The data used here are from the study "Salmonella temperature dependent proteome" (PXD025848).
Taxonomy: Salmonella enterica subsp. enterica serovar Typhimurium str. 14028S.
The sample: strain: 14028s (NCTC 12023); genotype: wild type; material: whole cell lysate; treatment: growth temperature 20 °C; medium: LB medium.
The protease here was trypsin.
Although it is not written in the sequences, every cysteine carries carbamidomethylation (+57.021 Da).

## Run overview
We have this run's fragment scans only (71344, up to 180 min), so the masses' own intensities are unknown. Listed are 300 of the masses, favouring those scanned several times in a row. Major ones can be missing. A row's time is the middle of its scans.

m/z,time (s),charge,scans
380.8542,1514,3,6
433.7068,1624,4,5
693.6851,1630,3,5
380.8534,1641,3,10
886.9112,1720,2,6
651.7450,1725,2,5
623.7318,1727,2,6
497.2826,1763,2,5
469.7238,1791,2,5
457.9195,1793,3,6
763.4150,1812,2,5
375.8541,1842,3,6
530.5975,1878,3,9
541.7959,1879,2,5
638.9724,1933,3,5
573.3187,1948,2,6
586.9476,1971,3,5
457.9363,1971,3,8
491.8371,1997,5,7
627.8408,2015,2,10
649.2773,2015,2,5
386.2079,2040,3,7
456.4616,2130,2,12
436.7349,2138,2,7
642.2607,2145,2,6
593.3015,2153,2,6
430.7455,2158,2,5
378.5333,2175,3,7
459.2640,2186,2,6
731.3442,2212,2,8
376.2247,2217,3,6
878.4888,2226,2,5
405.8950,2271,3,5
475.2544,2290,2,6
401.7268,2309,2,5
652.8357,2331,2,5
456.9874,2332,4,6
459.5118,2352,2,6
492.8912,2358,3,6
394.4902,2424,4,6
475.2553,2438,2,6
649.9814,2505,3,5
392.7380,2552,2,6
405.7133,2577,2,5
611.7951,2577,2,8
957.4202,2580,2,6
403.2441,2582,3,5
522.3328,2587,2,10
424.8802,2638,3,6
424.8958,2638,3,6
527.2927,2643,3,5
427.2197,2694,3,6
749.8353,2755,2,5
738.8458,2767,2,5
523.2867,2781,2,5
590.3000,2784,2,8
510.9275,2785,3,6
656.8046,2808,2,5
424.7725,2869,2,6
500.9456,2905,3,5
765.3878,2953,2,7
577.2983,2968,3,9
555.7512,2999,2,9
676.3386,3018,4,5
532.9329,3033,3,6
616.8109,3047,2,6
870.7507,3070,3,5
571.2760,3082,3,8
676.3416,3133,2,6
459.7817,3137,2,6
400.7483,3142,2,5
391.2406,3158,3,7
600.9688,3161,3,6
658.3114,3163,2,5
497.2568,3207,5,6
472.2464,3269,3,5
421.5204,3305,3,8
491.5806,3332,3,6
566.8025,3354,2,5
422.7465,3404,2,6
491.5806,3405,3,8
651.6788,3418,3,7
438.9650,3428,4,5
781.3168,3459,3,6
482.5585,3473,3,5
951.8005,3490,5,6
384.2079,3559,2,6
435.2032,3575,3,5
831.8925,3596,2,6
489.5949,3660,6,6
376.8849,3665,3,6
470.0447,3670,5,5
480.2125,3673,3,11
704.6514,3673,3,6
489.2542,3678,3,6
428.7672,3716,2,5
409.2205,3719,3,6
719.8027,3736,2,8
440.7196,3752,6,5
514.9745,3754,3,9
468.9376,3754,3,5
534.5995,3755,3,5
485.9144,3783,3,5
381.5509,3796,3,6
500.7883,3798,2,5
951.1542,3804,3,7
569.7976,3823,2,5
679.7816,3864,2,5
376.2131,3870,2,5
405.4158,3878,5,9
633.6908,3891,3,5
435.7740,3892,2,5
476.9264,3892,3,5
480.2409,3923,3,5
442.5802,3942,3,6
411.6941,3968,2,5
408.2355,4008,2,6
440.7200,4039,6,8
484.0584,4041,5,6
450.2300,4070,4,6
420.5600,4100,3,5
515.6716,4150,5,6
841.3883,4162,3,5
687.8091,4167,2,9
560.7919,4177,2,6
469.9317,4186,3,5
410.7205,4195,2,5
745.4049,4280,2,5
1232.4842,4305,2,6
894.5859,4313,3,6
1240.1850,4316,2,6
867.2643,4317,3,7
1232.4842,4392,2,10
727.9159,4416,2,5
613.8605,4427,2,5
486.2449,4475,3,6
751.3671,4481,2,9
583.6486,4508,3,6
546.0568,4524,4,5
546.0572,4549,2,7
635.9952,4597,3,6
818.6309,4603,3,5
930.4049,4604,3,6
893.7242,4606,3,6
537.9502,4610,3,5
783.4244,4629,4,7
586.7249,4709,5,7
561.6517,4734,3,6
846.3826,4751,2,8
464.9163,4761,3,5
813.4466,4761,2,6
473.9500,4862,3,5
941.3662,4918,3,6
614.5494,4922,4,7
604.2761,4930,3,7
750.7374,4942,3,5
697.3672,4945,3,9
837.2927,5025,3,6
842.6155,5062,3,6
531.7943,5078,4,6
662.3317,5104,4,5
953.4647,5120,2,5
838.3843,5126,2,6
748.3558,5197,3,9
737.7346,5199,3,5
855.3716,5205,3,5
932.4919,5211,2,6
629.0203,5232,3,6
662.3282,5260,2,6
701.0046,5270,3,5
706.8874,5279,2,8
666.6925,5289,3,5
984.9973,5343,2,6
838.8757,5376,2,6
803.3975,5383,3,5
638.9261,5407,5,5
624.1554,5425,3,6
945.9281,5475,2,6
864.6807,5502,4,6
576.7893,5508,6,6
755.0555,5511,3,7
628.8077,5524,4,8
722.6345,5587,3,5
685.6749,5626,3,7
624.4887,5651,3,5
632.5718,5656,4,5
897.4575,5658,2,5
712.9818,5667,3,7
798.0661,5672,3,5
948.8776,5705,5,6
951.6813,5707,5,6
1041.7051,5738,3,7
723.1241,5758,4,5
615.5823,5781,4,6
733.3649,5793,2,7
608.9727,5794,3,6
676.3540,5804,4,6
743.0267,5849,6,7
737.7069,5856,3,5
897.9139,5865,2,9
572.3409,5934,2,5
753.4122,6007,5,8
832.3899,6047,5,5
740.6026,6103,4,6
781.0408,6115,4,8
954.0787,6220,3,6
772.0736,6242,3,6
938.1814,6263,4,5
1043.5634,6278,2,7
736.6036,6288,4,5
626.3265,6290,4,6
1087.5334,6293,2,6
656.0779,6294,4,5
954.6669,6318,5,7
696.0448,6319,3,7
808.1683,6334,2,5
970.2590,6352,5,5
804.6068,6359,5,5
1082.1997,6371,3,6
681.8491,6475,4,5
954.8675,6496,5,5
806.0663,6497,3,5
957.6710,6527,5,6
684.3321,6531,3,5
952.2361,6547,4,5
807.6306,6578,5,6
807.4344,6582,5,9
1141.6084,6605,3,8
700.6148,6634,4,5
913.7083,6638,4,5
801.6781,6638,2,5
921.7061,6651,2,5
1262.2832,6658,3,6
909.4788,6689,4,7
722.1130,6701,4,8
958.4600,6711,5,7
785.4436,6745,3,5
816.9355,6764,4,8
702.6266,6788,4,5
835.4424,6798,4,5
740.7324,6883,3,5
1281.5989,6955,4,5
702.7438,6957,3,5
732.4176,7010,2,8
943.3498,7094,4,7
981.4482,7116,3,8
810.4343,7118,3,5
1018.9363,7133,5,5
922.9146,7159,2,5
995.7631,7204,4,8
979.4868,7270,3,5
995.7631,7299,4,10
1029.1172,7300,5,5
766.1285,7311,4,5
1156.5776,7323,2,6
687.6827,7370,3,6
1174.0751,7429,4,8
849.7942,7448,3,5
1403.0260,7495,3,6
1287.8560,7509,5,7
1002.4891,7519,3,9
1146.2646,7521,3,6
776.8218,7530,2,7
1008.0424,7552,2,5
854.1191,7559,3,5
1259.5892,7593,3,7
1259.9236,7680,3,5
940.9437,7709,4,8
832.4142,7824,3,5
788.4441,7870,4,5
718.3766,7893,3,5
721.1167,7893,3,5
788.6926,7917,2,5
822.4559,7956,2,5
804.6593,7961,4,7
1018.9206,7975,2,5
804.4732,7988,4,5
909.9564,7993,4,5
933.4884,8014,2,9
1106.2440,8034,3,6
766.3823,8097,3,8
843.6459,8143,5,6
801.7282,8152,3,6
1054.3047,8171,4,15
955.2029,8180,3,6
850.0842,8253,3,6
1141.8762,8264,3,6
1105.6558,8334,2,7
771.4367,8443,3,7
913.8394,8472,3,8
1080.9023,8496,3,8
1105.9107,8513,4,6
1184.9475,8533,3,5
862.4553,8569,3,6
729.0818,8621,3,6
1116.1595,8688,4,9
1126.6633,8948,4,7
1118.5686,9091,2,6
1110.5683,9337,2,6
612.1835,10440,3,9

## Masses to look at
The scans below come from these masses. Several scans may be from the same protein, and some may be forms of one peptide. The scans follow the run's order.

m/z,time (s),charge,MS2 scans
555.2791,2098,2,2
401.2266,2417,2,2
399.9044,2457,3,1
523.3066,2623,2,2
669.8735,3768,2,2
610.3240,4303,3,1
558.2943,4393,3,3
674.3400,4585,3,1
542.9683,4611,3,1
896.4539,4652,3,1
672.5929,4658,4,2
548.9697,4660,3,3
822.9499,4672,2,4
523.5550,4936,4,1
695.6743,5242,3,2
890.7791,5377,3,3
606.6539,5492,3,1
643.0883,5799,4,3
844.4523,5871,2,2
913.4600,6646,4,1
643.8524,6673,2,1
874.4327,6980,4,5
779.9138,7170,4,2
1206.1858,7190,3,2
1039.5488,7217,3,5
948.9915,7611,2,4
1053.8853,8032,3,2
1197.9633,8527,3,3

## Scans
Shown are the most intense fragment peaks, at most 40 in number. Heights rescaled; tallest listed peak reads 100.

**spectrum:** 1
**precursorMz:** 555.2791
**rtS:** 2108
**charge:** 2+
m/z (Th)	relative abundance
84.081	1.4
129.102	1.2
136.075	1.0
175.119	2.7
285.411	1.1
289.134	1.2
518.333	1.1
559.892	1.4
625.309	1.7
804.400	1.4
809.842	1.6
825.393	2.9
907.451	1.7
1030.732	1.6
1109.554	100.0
Ions assigned: 175.119 y1 | 625.309 y5 | 825.393 y7 | 804.400 b8 | 289.134 y2-17 | 1109.554 parent | 136.075 Y immonium
Suggested sequence: AGREAGVYMR
Reliability: strong

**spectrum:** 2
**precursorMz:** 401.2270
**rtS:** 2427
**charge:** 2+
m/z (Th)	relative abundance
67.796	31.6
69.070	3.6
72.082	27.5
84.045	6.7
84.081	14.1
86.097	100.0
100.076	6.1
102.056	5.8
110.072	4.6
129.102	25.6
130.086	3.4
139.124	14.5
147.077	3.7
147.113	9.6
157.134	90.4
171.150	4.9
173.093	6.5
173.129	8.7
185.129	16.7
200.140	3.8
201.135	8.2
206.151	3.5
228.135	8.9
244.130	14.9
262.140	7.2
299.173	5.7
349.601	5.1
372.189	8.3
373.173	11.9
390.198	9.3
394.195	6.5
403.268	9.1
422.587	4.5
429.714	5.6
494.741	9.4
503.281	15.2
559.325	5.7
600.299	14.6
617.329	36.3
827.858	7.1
Ions assigned: 147.113 y1 | 262.140 y2 | 390.198 y3 | 503.281 y4 | 617.329 y5 | 185.129 b2 | 299.173 b3 | 129.102 y1-18 | 130.086 y1-17 | 244.130 y2-18 | 372.189 y3-18 | 373.173 y3-17 | 600.299 y5-17 | 157.134 a2 | 200.140 internal-LN-28 | 228.135 internal-LN | 84.045 Q-17 immonium | 84.081 K-17 immonium | 86.097 L/I immonium
Suggested sequence: ALNLQDK
Reliability: strong

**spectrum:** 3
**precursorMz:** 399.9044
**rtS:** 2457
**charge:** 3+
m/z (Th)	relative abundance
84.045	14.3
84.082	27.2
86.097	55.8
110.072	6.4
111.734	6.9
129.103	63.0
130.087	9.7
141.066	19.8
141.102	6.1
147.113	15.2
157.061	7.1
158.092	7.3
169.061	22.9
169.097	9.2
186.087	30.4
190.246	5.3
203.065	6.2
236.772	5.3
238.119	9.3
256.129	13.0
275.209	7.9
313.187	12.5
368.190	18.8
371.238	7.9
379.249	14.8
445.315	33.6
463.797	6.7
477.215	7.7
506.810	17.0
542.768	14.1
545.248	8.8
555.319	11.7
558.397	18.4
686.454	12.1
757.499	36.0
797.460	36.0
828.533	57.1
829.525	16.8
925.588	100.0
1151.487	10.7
Ions assigned: 147.113 y1 | 275.209 y2 | 445.315 y4 | 558.397 y5 | 686.454 y6 | 757.499 y7 | 379.249 y7(2+) | 828.533 y8 | 925.588 y9 | 506.810 y10(2+) | 186.087 b2 | 129.103 y1-18 | 130.087 y1-17 | 555.319 y11-17(2+) | 169.061 b2-17 | 158.092 a2 | 141.102 internal-PA-28 | 169.097 internal-PA | 238.119 internal-SPA-18 | 256.129 internal-SPA | 313.187 internal-AQI | 368.190 internal-PAAQ | 84.045 Q-17 immonium | 84.082 K-17 immonium | 86.097 L/I immonium
Suggested sequence: ANSPAAQIGLKK
Reliability: very strong

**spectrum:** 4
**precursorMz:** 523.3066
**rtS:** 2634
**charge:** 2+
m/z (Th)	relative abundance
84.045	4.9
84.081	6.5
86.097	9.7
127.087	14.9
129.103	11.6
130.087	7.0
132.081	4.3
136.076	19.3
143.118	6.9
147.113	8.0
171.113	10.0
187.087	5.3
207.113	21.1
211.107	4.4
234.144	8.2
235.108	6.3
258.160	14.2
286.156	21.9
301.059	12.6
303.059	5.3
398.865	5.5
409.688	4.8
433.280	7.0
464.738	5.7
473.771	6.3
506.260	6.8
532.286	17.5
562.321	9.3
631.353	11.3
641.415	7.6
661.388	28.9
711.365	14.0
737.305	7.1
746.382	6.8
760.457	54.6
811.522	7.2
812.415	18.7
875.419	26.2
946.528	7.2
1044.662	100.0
Ions assigned: 147.113 y1 | 433.280 y4 | 562.321 y5 | 661.388 y6 | 760.457 y7 | 946.528 y8 | 473.771 y8(2+) | 286.156 b2 | 129.103 y1-18 | 130.087 y1-17 | 258.160 a2 | 84.045 E-18 immonium | 84.081 K-17 immonium
Suggested sequence: VWVVEGTKK
Reliability: very strong

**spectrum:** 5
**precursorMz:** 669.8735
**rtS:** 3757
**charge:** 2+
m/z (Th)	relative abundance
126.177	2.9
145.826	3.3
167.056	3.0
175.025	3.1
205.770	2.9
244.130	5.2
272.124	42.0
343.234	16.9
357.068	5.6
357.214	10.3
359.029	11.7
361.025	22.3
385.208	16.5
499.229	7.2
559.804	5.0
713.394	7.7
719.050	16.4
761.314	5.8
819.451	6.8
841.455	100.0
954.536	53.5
Ions assigned: 343.234 y3 | 713.394 y6 | 841.455 y8 | 954.536 y9 | 272.124 b3 | 385.208 b4 | 244.130 a3 | 357.214 a4
Suggested sequence: GDVIIGANQQPVK
Reliability: strong

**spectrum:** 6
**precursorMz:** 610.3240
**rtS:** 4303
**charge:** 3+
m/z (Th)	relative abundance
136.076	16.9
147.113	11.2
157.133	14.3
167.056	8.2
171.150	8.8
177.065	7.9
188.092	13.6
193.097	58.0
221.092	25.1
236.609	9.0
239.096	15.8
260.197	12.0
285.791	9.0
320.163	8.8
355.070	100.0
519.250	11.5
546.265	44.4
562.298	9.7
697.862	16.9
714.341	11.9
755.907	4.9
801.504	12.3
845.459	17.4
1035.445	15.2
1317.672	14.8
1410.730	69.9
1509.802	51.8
Ions assigned: 147.113 y1 | 260.197 y2 | 1410.730 y13 | 1509.802 y14 | 221.092 b2 | 320.163 b3 | 193.097 a2 | 136.076 Y immonium
Suggested sequence: GYVVTNNHVVDNASVIK
Reliability: strong

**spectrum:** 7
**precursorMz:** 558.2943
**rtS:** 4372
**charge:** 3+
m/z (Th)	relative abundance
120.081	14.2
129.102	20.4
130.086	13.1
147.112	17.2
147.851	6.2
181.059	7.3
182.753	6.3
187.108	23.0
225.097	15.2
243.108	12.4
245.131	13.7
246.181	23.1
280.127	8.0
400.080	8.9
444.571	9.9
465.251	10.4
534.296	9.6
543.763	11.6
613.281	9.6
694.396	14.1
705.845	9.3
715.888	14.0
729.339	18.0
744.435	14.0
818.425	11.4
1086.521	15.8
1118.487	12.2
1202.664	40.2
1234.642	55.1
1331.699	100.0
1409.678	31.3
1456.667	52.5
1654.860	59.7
Ions assigned: 147.112 y1 | 246.181 y2 | 1234.642 y11 | 1331.699 y12 | 444.571 y12(3+) | 715.888 y13(2+) | 243.108 b2 | 129.102 y1-18 | 130.086 y1-17 | 225.097 b2-18 | 1409.678 b13-18 | 705.845 b13-17(2+) | 120.081 F immonium
Suggested sequence: QNVPSFRPGDTVEVK
Reliability: strong

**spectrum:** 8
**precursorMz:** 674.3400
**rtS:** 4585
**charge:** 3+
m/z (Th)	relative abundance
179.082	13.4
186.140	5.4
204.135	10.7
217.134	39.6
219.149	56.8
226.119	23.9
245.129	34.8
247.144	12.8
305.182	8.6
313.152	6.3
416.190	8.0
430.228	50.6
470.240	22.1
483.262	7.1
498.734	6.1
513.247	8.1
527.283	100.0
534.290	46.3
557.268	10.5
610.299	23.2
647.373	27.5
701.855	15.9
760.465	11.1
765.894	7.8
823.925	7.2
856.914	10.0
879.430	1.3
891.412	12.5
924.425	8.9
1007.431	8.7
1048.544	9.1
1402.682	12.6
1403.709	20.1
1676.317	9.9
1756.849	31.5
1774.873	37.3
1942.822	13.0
Ions assigned: 204.135 y2 | 305.182 y3 | 534.290 y6 | 647.373 y7 | 760.465 y8 | 1048.544 y10 | 701.855 y14(2+) | 765.894 y15(2+) | 1774.873 y17 | 247.144 b2 | 1756.849 y17-18 | 879.430 y17-17(2+) | 219.149 a2 | 226.119 internal-PGA
Suggested sequence: FVEDKPGAECQLIGTATGK
Reliability: very strong

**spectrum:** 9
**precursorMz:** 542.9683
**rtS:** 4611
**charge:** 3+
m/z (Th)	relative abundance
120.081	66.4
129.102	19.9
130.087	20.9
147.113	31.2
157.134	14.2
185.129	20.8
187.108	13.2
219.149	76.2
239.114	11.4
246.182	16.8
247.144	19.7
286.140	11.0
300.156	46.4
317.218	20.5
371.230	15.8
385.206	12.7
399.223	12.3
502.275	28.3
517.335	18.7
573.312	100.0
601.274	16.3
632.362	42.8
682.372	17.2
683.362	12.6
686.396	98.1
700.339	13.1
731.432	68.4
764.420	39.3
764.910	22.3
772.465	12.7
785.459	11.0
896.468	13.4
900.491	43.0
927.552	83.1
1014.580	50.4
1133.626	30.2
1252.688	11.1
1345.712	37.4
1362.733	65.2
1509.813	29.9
Ions assigned: 147.113 y1 | 246.182 y2 | 317.218 y3 | 517.335 y5 | 632.362 y6 | 731.432 y7 | 927.552 y9 | 1014.580 y10 | 1252.688 y12 | 764.420 y14(2+) | 247.144 b2 | 700.339 b6 | 896.468 b8 | 129.102 y1-18 | 130.087 y1-17 | 1133.626 y11-18 | 1362.733 y13-18 | 682.372 y13-17(2+) | 1509.813 y14-18 | 219.149 a2 | 239.114 internal-TH | 371.230 internal-SIAV | 120.081 F immonium
Suggested sequence: VFQTHSPVVDSIAVK
Reliability: very strong
Likely co-fragmented peptide: LADVLAAANAR, 2+, precursor 542.81. Ions: 185.129 b2 | 300.156 b3 | 399.223 b4 | 502.275 y5 | 573.312 y6 | 686.396 y7 | 785.459 y8 | 900.491 y9

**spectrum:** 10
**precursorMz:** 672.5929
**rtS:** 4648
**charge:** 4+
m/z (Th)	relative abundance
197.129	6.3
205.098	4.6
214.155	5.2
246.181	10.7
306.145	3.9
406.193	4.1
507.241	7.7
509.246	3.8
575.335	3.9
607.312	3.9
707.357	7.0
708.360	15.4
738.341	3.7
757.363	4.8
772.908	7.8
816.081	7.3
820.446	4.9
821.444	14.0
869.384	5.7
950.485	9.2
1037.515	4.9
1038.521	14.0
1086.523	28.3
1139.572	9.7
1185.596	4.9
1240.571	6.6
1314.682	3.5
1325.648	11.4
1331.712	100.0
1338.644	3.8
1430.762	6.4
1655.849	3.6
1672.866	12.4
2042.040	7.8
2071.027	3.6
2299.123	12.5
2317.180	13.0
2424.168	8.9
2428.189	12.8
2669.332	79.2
Ions assigned: 246.181 y2 | 575.335 y5 | 1331.712 y12 | 1430.762 y13 | 772.908 y14(2+) | 1672.866 y15 | 2317.180 y20 | 816.081 y21(3+) | 1314.682 y12-17 | 1655.849 y15-17 | 2042.040 y18-18 | 1086.523 y19-17(2+) | 2299.123 y20-18 | 2428.189 y21-18 | 738.341 b6-18 | 869.384 b7-18 | 1240.571 b10-17 | 1338.644 b11-18 | 2424.168 b21-18 | 214.155 a2 | 197.129 internal-VP
Suggested sequence: QLEQEQMKQNVPSFRPGDTVEVK
Reliability: strong

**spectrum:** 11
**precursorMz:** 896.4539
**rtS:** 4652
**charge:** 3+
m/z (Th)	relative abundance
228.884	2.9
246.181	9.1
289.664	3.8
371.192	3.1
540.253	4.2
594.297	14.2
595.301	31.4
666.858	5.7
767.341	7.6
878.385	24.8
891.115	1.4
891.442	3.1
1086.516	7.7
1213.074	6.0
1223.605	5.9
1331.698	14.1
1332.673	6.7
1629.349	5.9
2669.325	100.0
Ions assigned: 246.181 y2 | 1331.698 y12 | 1223.605 y21(2+) | 371.192 b3 | 1213.074 b21-17(2+)
Suggested sequence: QLEQEQMKQNVPSFRPGDTVEVK
Reliability: weak

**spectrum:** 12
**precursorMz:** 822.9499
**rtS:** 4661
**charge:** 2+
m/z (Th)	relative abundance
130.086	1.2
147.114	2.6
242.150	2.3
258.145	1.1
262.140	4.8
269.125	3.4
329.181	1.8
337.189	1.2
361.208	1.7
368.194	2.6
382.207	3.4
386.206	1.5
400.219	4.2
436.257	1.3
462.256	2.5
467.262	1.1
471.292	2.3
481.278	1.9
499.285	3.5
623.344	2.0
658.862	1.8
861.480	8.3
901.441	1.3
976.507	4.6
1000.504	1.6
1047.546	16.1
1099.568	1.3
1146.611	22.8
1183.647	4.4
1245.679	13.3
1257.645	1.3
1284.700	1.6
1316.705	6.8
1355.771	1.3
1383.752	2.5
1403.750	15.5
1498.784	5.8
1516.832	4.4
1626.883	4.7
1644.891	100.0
Ions assigned: 147.114 y1 | 262.140 y2 | 361.208 y3 | 462.256 y4 | 861.480 y8 | 976.507 y9 | 1047.546 y10 | 1146.611 y11 | 1245.679 y12 | 623.344 y12(2+) | 1316.705 y13 | 658.862 y13(2+) | 1403.750 y14 | 1516.832 y15 | 242.150 b3 | 329.181 b4 | 400.219 b5 | 499.285 b6 | 1183.647 b13 | 1284.700 b14 | 1383.752 b15 | 1498.784 b16 | 130.086 y1-17 | 382.207 b5-18 | 481.278 b6-18 | 471.292 a6 | 1355.771 a15 | 1644.891 parent | 258.145 internal-SAV
Suggested sequence: GALSAVVADSRGVTVDK
Reliability: very strong

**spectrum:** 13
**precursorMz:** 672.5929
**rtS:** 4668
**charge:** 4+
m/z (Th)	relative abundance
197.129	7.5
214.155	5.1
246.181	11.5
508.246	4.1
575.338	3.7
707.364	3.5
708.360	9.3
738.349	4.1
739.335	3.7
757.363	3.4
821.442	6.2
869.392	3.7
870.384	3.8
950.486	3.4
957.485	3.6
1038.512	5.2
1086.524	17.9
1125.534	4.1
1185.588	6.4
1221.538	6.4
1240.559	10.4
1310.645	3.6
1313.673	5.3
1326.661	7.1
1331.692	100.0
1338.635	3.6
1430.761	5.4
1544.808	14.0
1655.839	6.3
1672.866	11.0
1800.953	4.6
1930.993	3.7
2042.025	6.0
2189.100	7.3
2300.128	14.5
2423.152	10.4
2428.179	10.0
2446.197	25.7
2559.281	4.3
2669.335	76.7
The same precursor as scan 10 and at about the same time. Recurring here: that scan's y2, y5, y12, y13 and y15.
Ions assigned: 246.181 y2 | 575.338 y5 | 1331.692 y12 | 1430.761 y13 | 1544.808 y14 | 1672.866 y15 | 1800.953 y16 | 2189.100 y19 | 2446.197 y21 | 2559.281 y22 | 508.246 b8(2+) | 1313.673 y12-18 | 707.364 y13-17(2+) | 1655.839 y15-17 | 2300.128 y20-17 | 2428.179 y21-18 | 1125.534 b9-18 | 1240.559 b10-17 | 1338.635 b11-18 | 214.155 a2 | 197.129 internal-VP
Suggested sequence: QLEQEQMKQNVPSFRPGDTVEVK
Reliability: strong

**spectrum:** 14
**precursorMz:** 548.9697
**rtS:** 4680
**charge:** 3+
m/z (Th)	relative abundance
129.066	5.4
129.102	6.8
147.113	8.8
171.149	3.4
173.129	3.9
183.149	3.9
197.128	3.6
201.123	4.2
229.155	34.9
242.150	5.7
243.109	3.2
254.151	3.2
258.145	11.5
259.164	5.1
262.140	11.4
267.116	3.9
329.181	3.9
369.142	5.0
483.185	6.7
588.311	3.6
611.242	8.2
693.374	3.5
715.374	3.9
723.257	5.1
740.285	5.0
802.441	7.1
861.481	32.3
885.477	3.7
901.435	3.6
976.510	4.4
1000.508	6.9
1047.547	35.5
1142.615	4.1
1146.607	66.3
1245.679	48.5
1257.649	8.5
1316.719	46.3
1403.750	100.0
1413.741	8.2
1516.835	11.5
Same neutral mass as scan 12, at another charge and at about the same time. Recurring here: that scan's y8, y9, y10, y11, y12, y13, y14 and y15.
Ions assigned: 147.113 y1 | 262.140 y2 | 861.481 y8 | 976.510 y9 | 1047.547 y10 | 1146.607 y11 | 1245.679 y12 | 1316.719 y13 | 1403.750 y14 | 1516.835 y15 | 129.066 b2 | 242.150 b3 | 329.181 b4 | 129.102 y1-18 | 693.374 y14-18(2+) | 173.129 internal-LS-28 | 201.123 internal-LS | 258.145 internal-SAV
Suggested sequence: GALSAVVADSRGVTVDK
Reliability: very strong

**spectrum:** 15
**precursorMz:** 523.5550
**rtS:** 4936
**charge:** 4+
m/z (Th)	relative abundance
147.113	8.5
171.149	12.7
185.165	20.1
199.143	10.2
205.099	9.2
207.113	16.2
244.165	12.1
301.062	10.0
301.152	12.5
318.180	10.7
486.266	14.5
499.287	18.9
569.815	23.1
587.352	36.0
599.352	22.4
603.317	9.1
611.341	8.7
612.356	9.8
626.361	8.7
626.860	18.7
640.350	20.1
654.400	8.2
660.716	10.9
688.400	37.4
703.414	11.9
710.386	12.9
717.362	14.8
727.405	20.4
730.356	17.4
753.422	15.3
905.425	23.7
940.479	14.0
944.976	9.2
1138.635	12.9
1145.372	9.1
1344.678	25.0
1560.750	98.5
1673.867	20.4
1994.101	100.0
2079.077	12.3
Ions assigned: 147.113 y1 | 244.165 y2 | 486.266 y4 | 599.352 y5 | 727.405 y6 | 626.860 y11(2+) | 199.143 b2 | 499.287 b5 | 1138.635 b11 | 569.815 b11(2+) | 626.361 b12(2+) | 710.386 y6-17 | 171.149 a2 | 301.152 internal-GKD
Suggested sequence: VVGKDPRSDIALIQIQNPK
Reliability: very strong

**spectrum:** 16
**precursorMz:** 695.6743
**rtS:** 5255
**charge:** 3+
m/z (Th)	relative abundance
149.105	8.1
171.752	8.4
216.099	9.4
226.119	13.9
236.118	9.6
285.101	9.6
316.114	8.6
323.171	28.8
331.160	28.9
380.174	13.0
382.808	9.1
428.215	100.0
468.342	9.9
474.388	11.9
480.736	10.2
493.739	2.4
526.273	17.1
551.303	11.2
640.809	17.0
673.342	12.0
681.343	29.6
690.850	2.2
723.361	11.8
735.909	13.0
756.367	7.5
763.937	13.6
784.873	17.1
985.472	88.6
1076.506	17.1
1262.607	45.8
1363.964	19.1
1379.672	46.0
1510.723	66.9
Ions assigned: no assignments
Suggested sequence: no reliable match

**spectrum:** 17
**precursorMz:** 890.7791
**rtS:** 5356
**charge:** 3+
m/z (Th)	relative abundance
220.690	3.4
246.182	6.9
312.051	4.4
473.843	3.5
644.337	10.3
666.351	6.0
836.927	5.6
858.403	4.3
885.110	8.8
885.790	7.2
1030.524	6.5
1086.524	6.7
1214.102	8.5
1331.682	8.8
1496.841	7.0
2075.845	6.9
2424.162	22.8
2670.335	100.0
Ions assigned: 246.182 y2 | 1331.682 y12 | 666.351 y12(2+) | 836.927 y15(2+) | 1030.524 y18(2+) | 1086.524 y19-17(2+)
Suggested sequence: [-17.0265]-QLEQEQMKQNVPSFRPGDTVEVK
Reliability: weak

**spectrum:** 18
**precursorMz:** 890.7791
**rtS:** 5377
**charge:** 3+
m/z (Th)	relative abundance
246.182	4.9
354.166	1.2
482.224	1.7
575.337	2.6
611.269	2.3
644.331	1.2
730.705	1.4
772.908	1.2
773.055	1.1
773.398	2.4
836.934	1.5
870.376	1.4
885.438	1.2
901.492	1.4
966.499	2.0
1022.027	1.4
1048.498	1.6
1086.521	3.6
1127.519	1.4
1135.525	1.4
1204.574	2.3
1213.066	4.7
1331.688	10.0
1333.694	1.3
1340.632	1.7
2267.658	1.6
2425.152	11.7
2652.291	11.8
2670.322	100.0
Against scan 10, the neutral mass is about 17.03 Da lighter. The peaks in common include scan 10's y2, y5, y12 and y14(2+).
Ions assigned: 246.182 y2 | 575.337 y5 | 1331.688 y12 | 772.908 y14(2+) | 836.934 y15(2+) | 966.499 y17(2+) | 773.055 y20(3+) | 354.166 b3 | 482.224 b4 | 611.269 b5 | 870.376 b7 | 1048.498 b18(2+) | 2425.152 b21 | 1213.066 b21(2+) | 1022.027 y18-17(2+) | 1204.574 b21-17(2+) | 2670.322 parent
Suggested sequence: [-17.0265]-QLEQEQMKQNVPSFRPGDTVEVK
Reliability: strong

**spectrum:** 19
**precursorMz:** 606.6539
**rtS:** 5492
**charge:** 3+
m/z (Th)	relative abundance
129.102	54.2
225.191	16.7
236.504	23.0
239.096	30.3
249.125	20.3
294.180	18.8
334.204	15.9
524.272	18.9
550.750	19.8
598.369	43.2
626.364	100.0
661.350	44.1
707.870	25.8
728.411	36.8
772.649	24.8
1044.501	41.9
Ions assigned: 661.350 y6 | 626.364 b6 | 1044.501 b10 | 129.102 y1-18 | 598.369 a6
Suggested sequence: RGELGIMGTELNSELAK
Reliability: weak

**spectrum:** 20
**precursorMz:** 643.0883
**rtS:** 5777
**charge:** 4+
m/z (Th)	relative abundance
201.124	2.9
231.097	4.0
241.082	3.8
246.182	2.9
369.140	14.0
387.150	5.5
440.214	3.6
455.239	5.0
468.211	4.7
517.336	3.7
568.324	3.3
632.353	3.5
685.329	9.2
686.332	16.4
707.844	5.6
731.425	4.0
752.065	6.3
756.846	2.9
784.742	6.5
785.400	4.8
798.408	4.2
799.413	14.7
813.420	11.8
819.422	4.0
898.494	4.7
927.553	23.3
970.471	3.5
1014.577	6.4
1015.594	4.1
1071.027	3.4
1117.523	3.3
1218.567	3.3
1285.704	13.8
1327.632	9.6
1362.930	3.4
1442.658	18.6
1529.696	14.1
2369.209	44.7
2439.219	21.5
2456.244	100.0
Relative to scan 9, this peptide measures about 942.44 Da heavier. Shared peaks include that scan's y2, y5, y7, y9 and y10.
Ions assigned: 246.182 y2 | 517.336 y5 | 731.425 y7 | 927.553 y9 | 1014.577 y10 | 752.065 y21(3+) | 2369.209 y22 | 2456.244 y23 | 819.422 y23(3+) | 201.124 b2 | 2439.219 y23-17
Suggested sequence: ISN[+0.9840]GEGVERVFQTHSPVVDSIAVK
Reliability: strong

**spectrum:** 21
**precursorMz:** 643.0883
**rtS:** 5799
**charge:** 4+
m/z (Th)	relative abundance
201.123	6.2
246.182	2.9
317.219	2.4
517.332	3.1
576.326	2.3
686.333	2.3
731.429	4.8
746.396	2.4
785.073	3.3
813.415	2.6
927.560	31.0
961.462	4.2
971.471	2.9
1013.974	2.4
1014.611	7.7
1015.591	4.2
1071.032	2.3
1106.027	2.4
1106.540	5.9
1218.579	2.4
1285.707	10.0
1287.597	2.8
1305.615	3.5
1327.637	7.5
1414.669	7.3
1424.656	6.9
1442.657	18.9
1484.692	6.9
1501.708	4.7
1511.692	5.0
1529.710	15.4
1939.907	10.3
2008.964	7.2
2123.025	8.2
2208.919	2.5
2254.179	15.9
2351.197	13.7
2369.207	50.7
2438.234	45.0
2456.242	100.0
The same precursor as scan 20 and at about the same time. Shared peaks include that scan's b2, y2, y5, y7, y9, y22 and y23.
Ions assigned: 246.182 y2 | 317.219 y3 | 517.332 y5 | 731.429 y7 | 927.560 y9 | 576.326 y11(2+) | 2254.179 y21 | 2369.207 y22 | 2456.242 y23 | 201.123 b2 | 2351.197 y22-18 | 2438.234 y23-18 | 2123.025 b20-17
Suggested sequence: ISN[+0.9840]GEGVERVFQTHSPVVDSIAVK
Reliability: strong

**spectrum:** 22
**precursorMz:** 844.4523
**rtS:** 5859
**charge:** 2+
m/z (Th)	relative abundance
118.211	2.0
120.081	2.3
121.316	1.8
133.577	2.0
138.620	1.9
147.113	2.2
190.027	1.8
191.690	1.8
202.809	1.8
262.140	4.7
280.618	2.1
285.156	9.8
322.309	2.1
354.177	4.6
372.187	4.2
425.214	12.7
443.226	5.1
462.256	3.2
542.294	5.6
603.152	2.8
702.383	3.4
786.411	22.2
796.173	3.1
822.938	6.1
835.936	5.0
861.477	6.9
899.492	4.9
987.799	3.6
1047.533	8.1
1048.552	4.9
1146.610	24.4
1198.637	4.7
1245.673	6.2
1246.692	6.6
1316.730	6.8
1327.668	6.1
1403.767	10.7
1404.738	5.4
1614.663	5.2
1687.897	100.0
Against scan 14, the neutral mass is about 43.00 Da heavier. Shared peaks include scan 14's y1, y2, y8, y10, y11, y12, y13 and y14. Shifted by that mass: scan 14's b3 to 285.156, b4 to 372.187.
Ions assigned: 147.113 y1 | 262.140 y2 | 462.256 y4 | 861.477 y8 | 1047.533 y10 | 1146.610 y11 | 1245.673 y12 | 1316.730 y13 | 1403.767 y14 | 702.383 y14(2+) | 285.156 b3 | 372.187 b4 | 443.226 b5 | 542.294 b6 | 354.177 b4-18 | 425.214 b5-18 | 835.936 parent-17(2+) | 1687.897 parent
Suggested sequence: [+43.0058]-GALSAVVADSRGVTVDK
Reliability: strong

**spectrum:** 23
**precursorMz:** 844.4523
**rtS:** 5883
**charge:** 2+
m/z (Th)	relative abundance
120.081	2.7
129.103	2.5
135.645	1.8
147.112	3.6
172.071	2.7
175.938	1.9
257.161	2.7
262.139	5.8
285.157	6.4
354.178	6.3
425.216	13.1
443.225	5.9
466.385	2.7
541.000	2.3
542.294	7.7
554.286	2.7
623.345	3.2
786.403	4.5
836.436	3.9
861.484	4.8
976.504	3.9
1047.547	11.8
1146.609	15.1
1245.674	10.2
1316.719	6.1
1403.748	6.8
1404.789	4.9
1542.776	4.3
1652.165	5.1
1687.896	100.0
The same precursor as scan 22 and at about the same time. Recurring here: scan 22's y1, y2, y8, y10, y11, y12, y13 and y14.
Ions assigned: 147.112 y1 | 262.139 y2 | 861.484 y8 | 976.504 y9 | 1047.547 y10 | 1146.609 y11 | 1245.674 y12 | 623.345 y12(2+) | 1316.719 y13 | 1403.748 y14 | 172.071 b2 | 285.157 b3 | 443.225 b5 | 542.294 b6 | 129.103 y1-18 | 354.178 b4-18 | 425.216 b5-18 | 257.161 a3 | 1687.896 parent
Suggested sequence: [+43.0058]-GALSAVVADSRGVTVDK
Reliability: strong

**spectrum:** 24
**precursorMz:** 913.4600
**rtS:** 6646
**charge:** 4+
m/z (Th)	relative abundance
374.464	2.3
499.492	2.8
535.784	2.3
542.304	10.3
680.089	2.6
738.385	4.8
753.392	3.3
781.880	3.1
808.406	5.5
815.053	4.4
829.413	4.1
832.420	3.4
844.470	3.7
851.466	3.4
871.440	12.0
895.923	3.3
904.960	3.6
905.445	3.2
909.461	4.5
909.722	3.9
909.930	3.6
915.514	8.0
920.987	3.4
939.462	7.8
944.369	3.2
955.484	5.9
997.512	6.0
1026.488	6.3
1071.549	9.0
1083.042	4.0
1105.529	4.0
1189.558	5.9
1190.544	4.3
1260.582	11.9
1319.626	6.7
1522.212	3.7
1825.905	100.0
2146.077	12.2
Ions assigned: 542.304 y6 | 808.406 y8 | 939.462 y9 | 1026.488 y10 | 1189.558 y11 | 1260.582 y12 | 871.440 y17(2+) | 920.987 y18(2+) | 1319.626 b11 | 781.880 b13(2+) | 832.420 b14(2+) | 955.484 b16(2+) | 1083.042 b19(2+) | 753.392 b7-17 | 1825.905 parent(2+)
Suggested sequence: RVVEGTQFECLKDTFVGPTLIAYSMEHPGAAAR
Reliability: strong

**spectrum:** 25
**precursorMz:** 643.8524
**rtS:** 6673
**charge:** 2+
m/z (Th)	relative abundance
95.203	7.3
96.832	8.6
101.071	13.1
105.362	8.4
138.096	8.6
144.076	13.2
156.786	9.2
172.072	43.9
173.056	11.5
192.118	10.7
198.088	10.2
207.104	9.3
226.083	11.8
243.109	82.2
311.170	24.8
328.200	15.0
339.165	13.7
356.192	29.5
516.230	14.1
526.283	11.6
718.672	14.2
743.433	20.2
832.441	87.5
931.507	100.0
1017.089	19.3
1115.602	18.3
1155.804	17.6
Ions assigned: 832.441 y8 | 931.507 y9 | 172.072 b1 | 243.109 b2 | 356.192 b3 | 226.083 b2-17 | 339.165 b3-17 | 144.076 a1 | 328.200 a3 | 101.071 Q immonium
Suggested sequence: [+43.0058]-QAIVAEVSEVAK
Reliability: very weak

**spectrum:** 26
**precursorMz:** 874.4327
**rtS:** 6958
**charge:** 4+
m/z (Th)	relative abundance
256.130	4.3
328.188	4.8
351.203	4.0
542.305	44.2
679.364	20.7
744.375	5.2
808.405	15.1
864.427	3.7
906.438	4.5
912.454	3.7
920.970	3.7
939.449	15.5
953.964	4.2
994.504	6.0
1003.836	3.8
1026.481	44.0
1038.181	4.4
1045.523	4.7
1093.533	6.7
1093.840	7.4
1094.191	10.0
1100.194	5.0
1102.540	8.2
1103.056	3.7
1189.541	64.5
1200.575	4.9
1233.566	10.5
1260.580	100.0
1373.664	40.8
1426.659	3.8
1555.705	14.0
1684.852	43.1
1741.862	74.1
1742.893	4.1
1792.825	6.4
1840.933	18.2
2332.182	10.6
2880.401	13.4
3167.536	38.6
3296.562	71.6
Compared with scan 24, this peptide measures about 156.11 Da lighter. Shared peaks include that scan's y6, y8, y9, y10, y11, y12 and y18(2+).
Ions assigned: 542.305 y6 | 679.364 y7 | 808.405 y8 | 939.449 y9 | 1026.481 y10 | 1189.541 y11 | 1260.580 y12 | 1373.664 y13 | 1684.852 y16 | 1741.862 y17 | 1840.933 y18 | 920.970 y18(2+) | 994.504 y19(2+) | 1102.540 y21(2+) | 2332.182 y22 | 1003.836 y27(3+) | 3167.536 y29 | 3296.562 y30 | 328.188 b3 | 912.454 y18-17(2+) | 1093.533 y21-18(2+) | 256.130 internal-GPT
Suggested sequence: VVEGTQFECLKDTFVGPTLIAYSMEHPGAAAR
Reliability: very strong

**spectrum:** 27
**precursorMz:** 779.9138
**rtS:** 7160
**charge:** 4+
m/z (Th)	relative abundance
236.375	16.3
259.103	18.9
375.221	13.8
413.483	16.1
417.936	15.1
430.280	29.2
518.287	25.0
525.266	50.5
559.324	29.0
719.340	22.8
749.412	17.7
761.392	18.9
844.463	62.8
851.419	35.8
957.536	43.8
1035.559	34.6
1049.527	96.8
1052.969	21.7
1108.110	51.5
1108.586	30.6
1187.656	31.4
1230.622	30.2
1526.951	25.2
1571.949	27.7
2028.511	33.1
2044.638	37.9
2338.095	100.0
Ions assigned: 430.280 y4 | 559.324 y5 | 851.419 y7 | 1049.527 y9 | 525.266 y9(2+) | 1108.110 y20(2+)
Suggested sequence: AAAFEGELIPASQIDRLATLPTYEEAIAR
Reliability: weak

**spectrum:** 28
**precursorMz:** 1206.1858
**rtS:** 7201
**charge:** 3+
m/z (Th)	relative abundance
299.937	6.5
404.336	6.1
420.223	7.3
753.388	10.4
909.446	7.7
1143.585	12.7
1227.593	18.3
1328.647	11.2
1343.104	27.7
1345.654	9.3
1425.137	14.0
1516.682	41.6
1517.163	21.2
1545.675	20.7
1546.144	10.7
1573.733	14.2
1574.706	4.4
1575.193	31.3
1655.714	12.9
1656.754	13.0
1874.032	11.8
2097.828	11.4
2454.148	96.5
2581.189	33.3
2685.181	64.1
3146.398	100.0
Ions assigned: no assignments
Suggested sequence: not identified

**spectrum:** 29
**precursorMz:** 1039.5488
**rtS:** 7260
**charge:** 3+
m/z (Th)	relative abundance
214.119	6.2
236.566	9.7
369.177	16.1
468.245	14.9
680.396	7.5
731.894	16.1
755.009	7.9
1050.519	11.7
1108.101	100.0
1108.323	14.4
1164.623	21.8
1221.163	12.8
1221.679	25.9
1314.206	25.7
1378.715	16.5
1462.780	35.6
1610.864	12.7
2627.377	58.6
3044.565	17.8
Ions assigned: 1108.101 y20(2+) | 1164.623 y21(2+) | 1221.163 y22(2+) | 2627.377 y24 | 1314.206 y24(2+) | 1378.715 y25(2+) | 214.119 b3
Suggested sequence: AAAFEGELIPASQIDRLATLPTYEEAIAR
Reliability: weak

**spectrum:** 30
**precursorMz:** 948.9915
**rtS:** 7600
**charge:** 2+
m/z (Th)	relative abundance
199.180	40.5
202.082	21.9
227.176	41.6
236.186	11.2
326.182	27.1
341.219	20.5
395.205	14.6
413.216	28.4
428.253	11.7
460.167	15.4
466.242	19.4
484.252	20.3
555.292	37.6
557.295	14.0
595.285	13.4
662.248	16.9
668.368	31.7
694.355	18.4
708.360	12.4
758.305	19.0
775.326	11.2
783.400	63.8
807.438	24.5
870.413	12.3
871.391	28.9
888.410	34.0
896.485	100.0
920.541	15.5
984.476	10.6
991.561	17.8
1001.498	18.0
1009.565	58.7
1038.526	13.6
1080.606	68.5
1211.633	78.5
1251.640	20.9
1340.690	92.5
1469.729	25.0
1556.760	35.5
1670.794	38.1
Ions assigned: 326.182 y3 | 413.216 y4 | 484.252 y5 | 555.292 y6 | 668.368 y7 | 783.400 y8 | 896.485 y9 | 1009.565 y10 | 1080.606 y11 | 1211.633 y12 | 1340.690 y13 | 1469.729 y14 | 1556.760 y15 | 1670.794 y16 | 227.176 b2 | 341.219 b3 | 428.253 b4 | 557.295 b5 | 888.410 b8 | 1001.498 b9 | 395.205 y4-18 | 466.242 y5-18 | 991.561 y10-18 | 870.413 b8-18 | 871.391 b8-17 | 984.476 b9-17 | 199.180 a2 | 202.082 internal-NS | 460.167 internal-NSEE
Suggested sequence: LLNSEEMALLDIAASHVA
Reliability: very strong

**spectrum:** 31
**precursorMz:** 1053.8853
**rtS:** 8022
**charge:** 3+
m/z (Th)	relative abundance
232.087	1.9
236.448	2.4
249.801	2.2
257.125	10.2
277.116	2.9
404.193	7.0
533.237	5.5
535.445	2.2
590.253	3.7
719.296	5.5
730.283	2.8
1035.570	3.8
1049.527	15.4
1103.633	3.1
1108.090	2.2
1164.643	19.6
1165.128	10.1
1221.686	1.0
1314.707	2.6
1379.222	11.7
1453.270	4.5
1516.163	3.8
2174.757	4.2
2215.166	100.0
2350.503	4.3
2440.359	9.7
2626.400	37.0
Ions assigned: 1049.527 y9 | 2215.166 y20 | 1108.090 y20(2+) | 1164.643 y21(2+) | 257.125 b3 | 404.193 b4 | 533.237 b5 | 590.253 b6 | 719.296 b7 | 277.116 internal-FE
Suggested sequence: [+43.0058]-AAAFEGELIPASQIDRLATLPTYEEAIAR
Reliability: very weak

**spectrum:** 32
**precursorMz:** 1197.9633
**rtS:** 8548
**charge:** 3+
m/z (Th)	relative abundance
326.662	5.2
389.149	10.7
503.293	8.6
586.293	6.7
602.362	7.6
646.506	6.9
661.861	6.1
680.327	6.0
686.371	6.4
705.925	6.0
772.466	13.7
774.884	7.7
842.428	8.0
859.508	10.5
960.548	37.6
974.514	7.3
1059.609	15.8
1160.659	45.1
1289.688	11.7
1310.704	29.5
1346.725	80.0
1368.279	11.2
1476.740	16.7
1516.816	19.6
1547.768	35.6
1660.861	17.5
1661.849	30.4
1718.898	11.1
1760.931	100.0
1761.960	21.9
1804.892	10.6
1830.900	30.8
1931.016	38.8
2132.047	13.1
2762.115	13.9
Ions assigned: 503.293 y5 | 602.362 y6 | 772.466 y8 | 859.508 y9 | 960.548 y10 | 1059.609 y11 | 1160.659 y12 | 1289.688 y13 | 1346.725 y14 | 1516.816 y16 | 1760.931 y18 | 842.428 b8 | 1476.740 b14 | 1547.768 b15 | 1660.861 b16 | 680.327 b13-18(2+)
Suggested sequence: LADSDALRVGDYTVAIGNPFGLGETVTSGIVSALGR
Reliability: strong

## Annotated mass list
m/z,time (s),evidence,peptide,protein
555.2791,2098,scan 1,AGREAGVYMR,rplJ
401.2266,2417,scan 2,ALNLQDK,rplJ
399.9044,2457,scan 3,ANSPAAQIGLKK,degP
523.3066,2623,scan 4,VWVVEGTKK,rplS
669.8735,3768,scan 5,GDVIIGANQQPVK,degP
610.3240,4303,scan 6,GYVVTNNHVVDNASVIK,degP
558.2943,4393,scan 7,QNVPSFRPGDTVEVK,rplS
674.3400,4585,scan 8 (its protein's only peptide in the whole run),FVEDKPGAECQLIGTATGK,yjeI (rests on one peptide)
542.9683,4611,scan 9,VFQTHSPVVDSIAVK,rplS
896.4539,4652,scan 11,QLEQEQMKQNVPSFRPGDTVEVK (uncertain),"rplS, if the peptide is right"
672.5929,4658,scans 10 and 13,QLEQEQMKQNVPSFRPGDTVEVK,rplS
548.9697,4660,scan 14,GALSAVVADSRGVTVDK,rplJ
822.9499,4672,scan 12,GALSAVVADSRGVTVDK,rplJ
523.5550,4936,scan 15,VVGKDPRSDIALIQIQNPK,degP
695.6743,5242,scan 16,unknown,-
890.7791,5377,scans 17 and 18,[-17.0265]-QLEQEQMKQNVPSFRPGDTVEVK,rplS
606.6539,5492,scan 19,RGELGIMGTELNSELAK (uncertain),"degP, if the peptide is right"
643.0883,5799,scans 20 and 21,ISN[+0.9840]GEGVERVFQTHSPVVDSIAVK,rplS
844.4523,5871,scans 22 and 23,[+43.0058]-GALSAVVADSRGVTVDK,rplJ
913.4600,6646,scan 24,RVVEGTQFECLKDTFVGPTLIAYSMEHPGAAAR,rplJ
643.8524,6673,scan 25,[+43.0058]-QAIVAEVSEVAK (only a guess),"rplJ, if the peptide is right"
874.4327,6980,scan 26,VVEGTQFECLKDTFVGPTLIAYSMEHPGAAAR,rplJ
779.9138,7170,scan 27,AAAFEGELIPASQIDRLATLPTYEEAIAR (uncertain),"rplJ, if the peptide is right"
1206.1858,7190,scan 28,unknown,-
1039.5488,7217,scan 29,AAAFEGELIPASQIDRLATLPTYEEAIAR (uncertain),"rplJ, if the peptide is right"
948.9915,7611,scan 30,LLNSEEMALLDIAASHVA,cheW
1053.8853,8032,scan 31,[+43.0058]-AAAFEGELIPASQIDRLATLPTYEEAIAR (only a guess),"rplJ, if the peptide is right"
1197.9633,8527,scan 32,LADSDALRVGDYTVAIGNPFGLGETVTSGIVSALGR,degP

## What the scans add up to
- Scans 1, 2, 12, 14, 22, 23, 24 and 26: 5 peptides of Large ribosomal subunit protein uL10 (rplJ, P0A297). These scans cover residues 2-8, 21-37, 44-53 and 62-94 of its 165 residues. Scans 25, 27, 29 and 31 may belong here too.
- Scans 3, 5, 6, 15 and 32: 5 peptides of Periplasmic serine endoprotease DegP (degP, P26982). These scans cover residues 125-141, 154-172, 179-214 and 419-443 of its 475 residues. Scan 19 may belong here too.
- Scans 4, 7, 9, 10, 13, 18, 20 and 21: 5 peptides of Large ribosomal subunit protein bL19 (rplS, P0A2A1). These scans cover residues 7-38 and 64-87 of its 115 residues. Scans 11 and 17 may belong here too.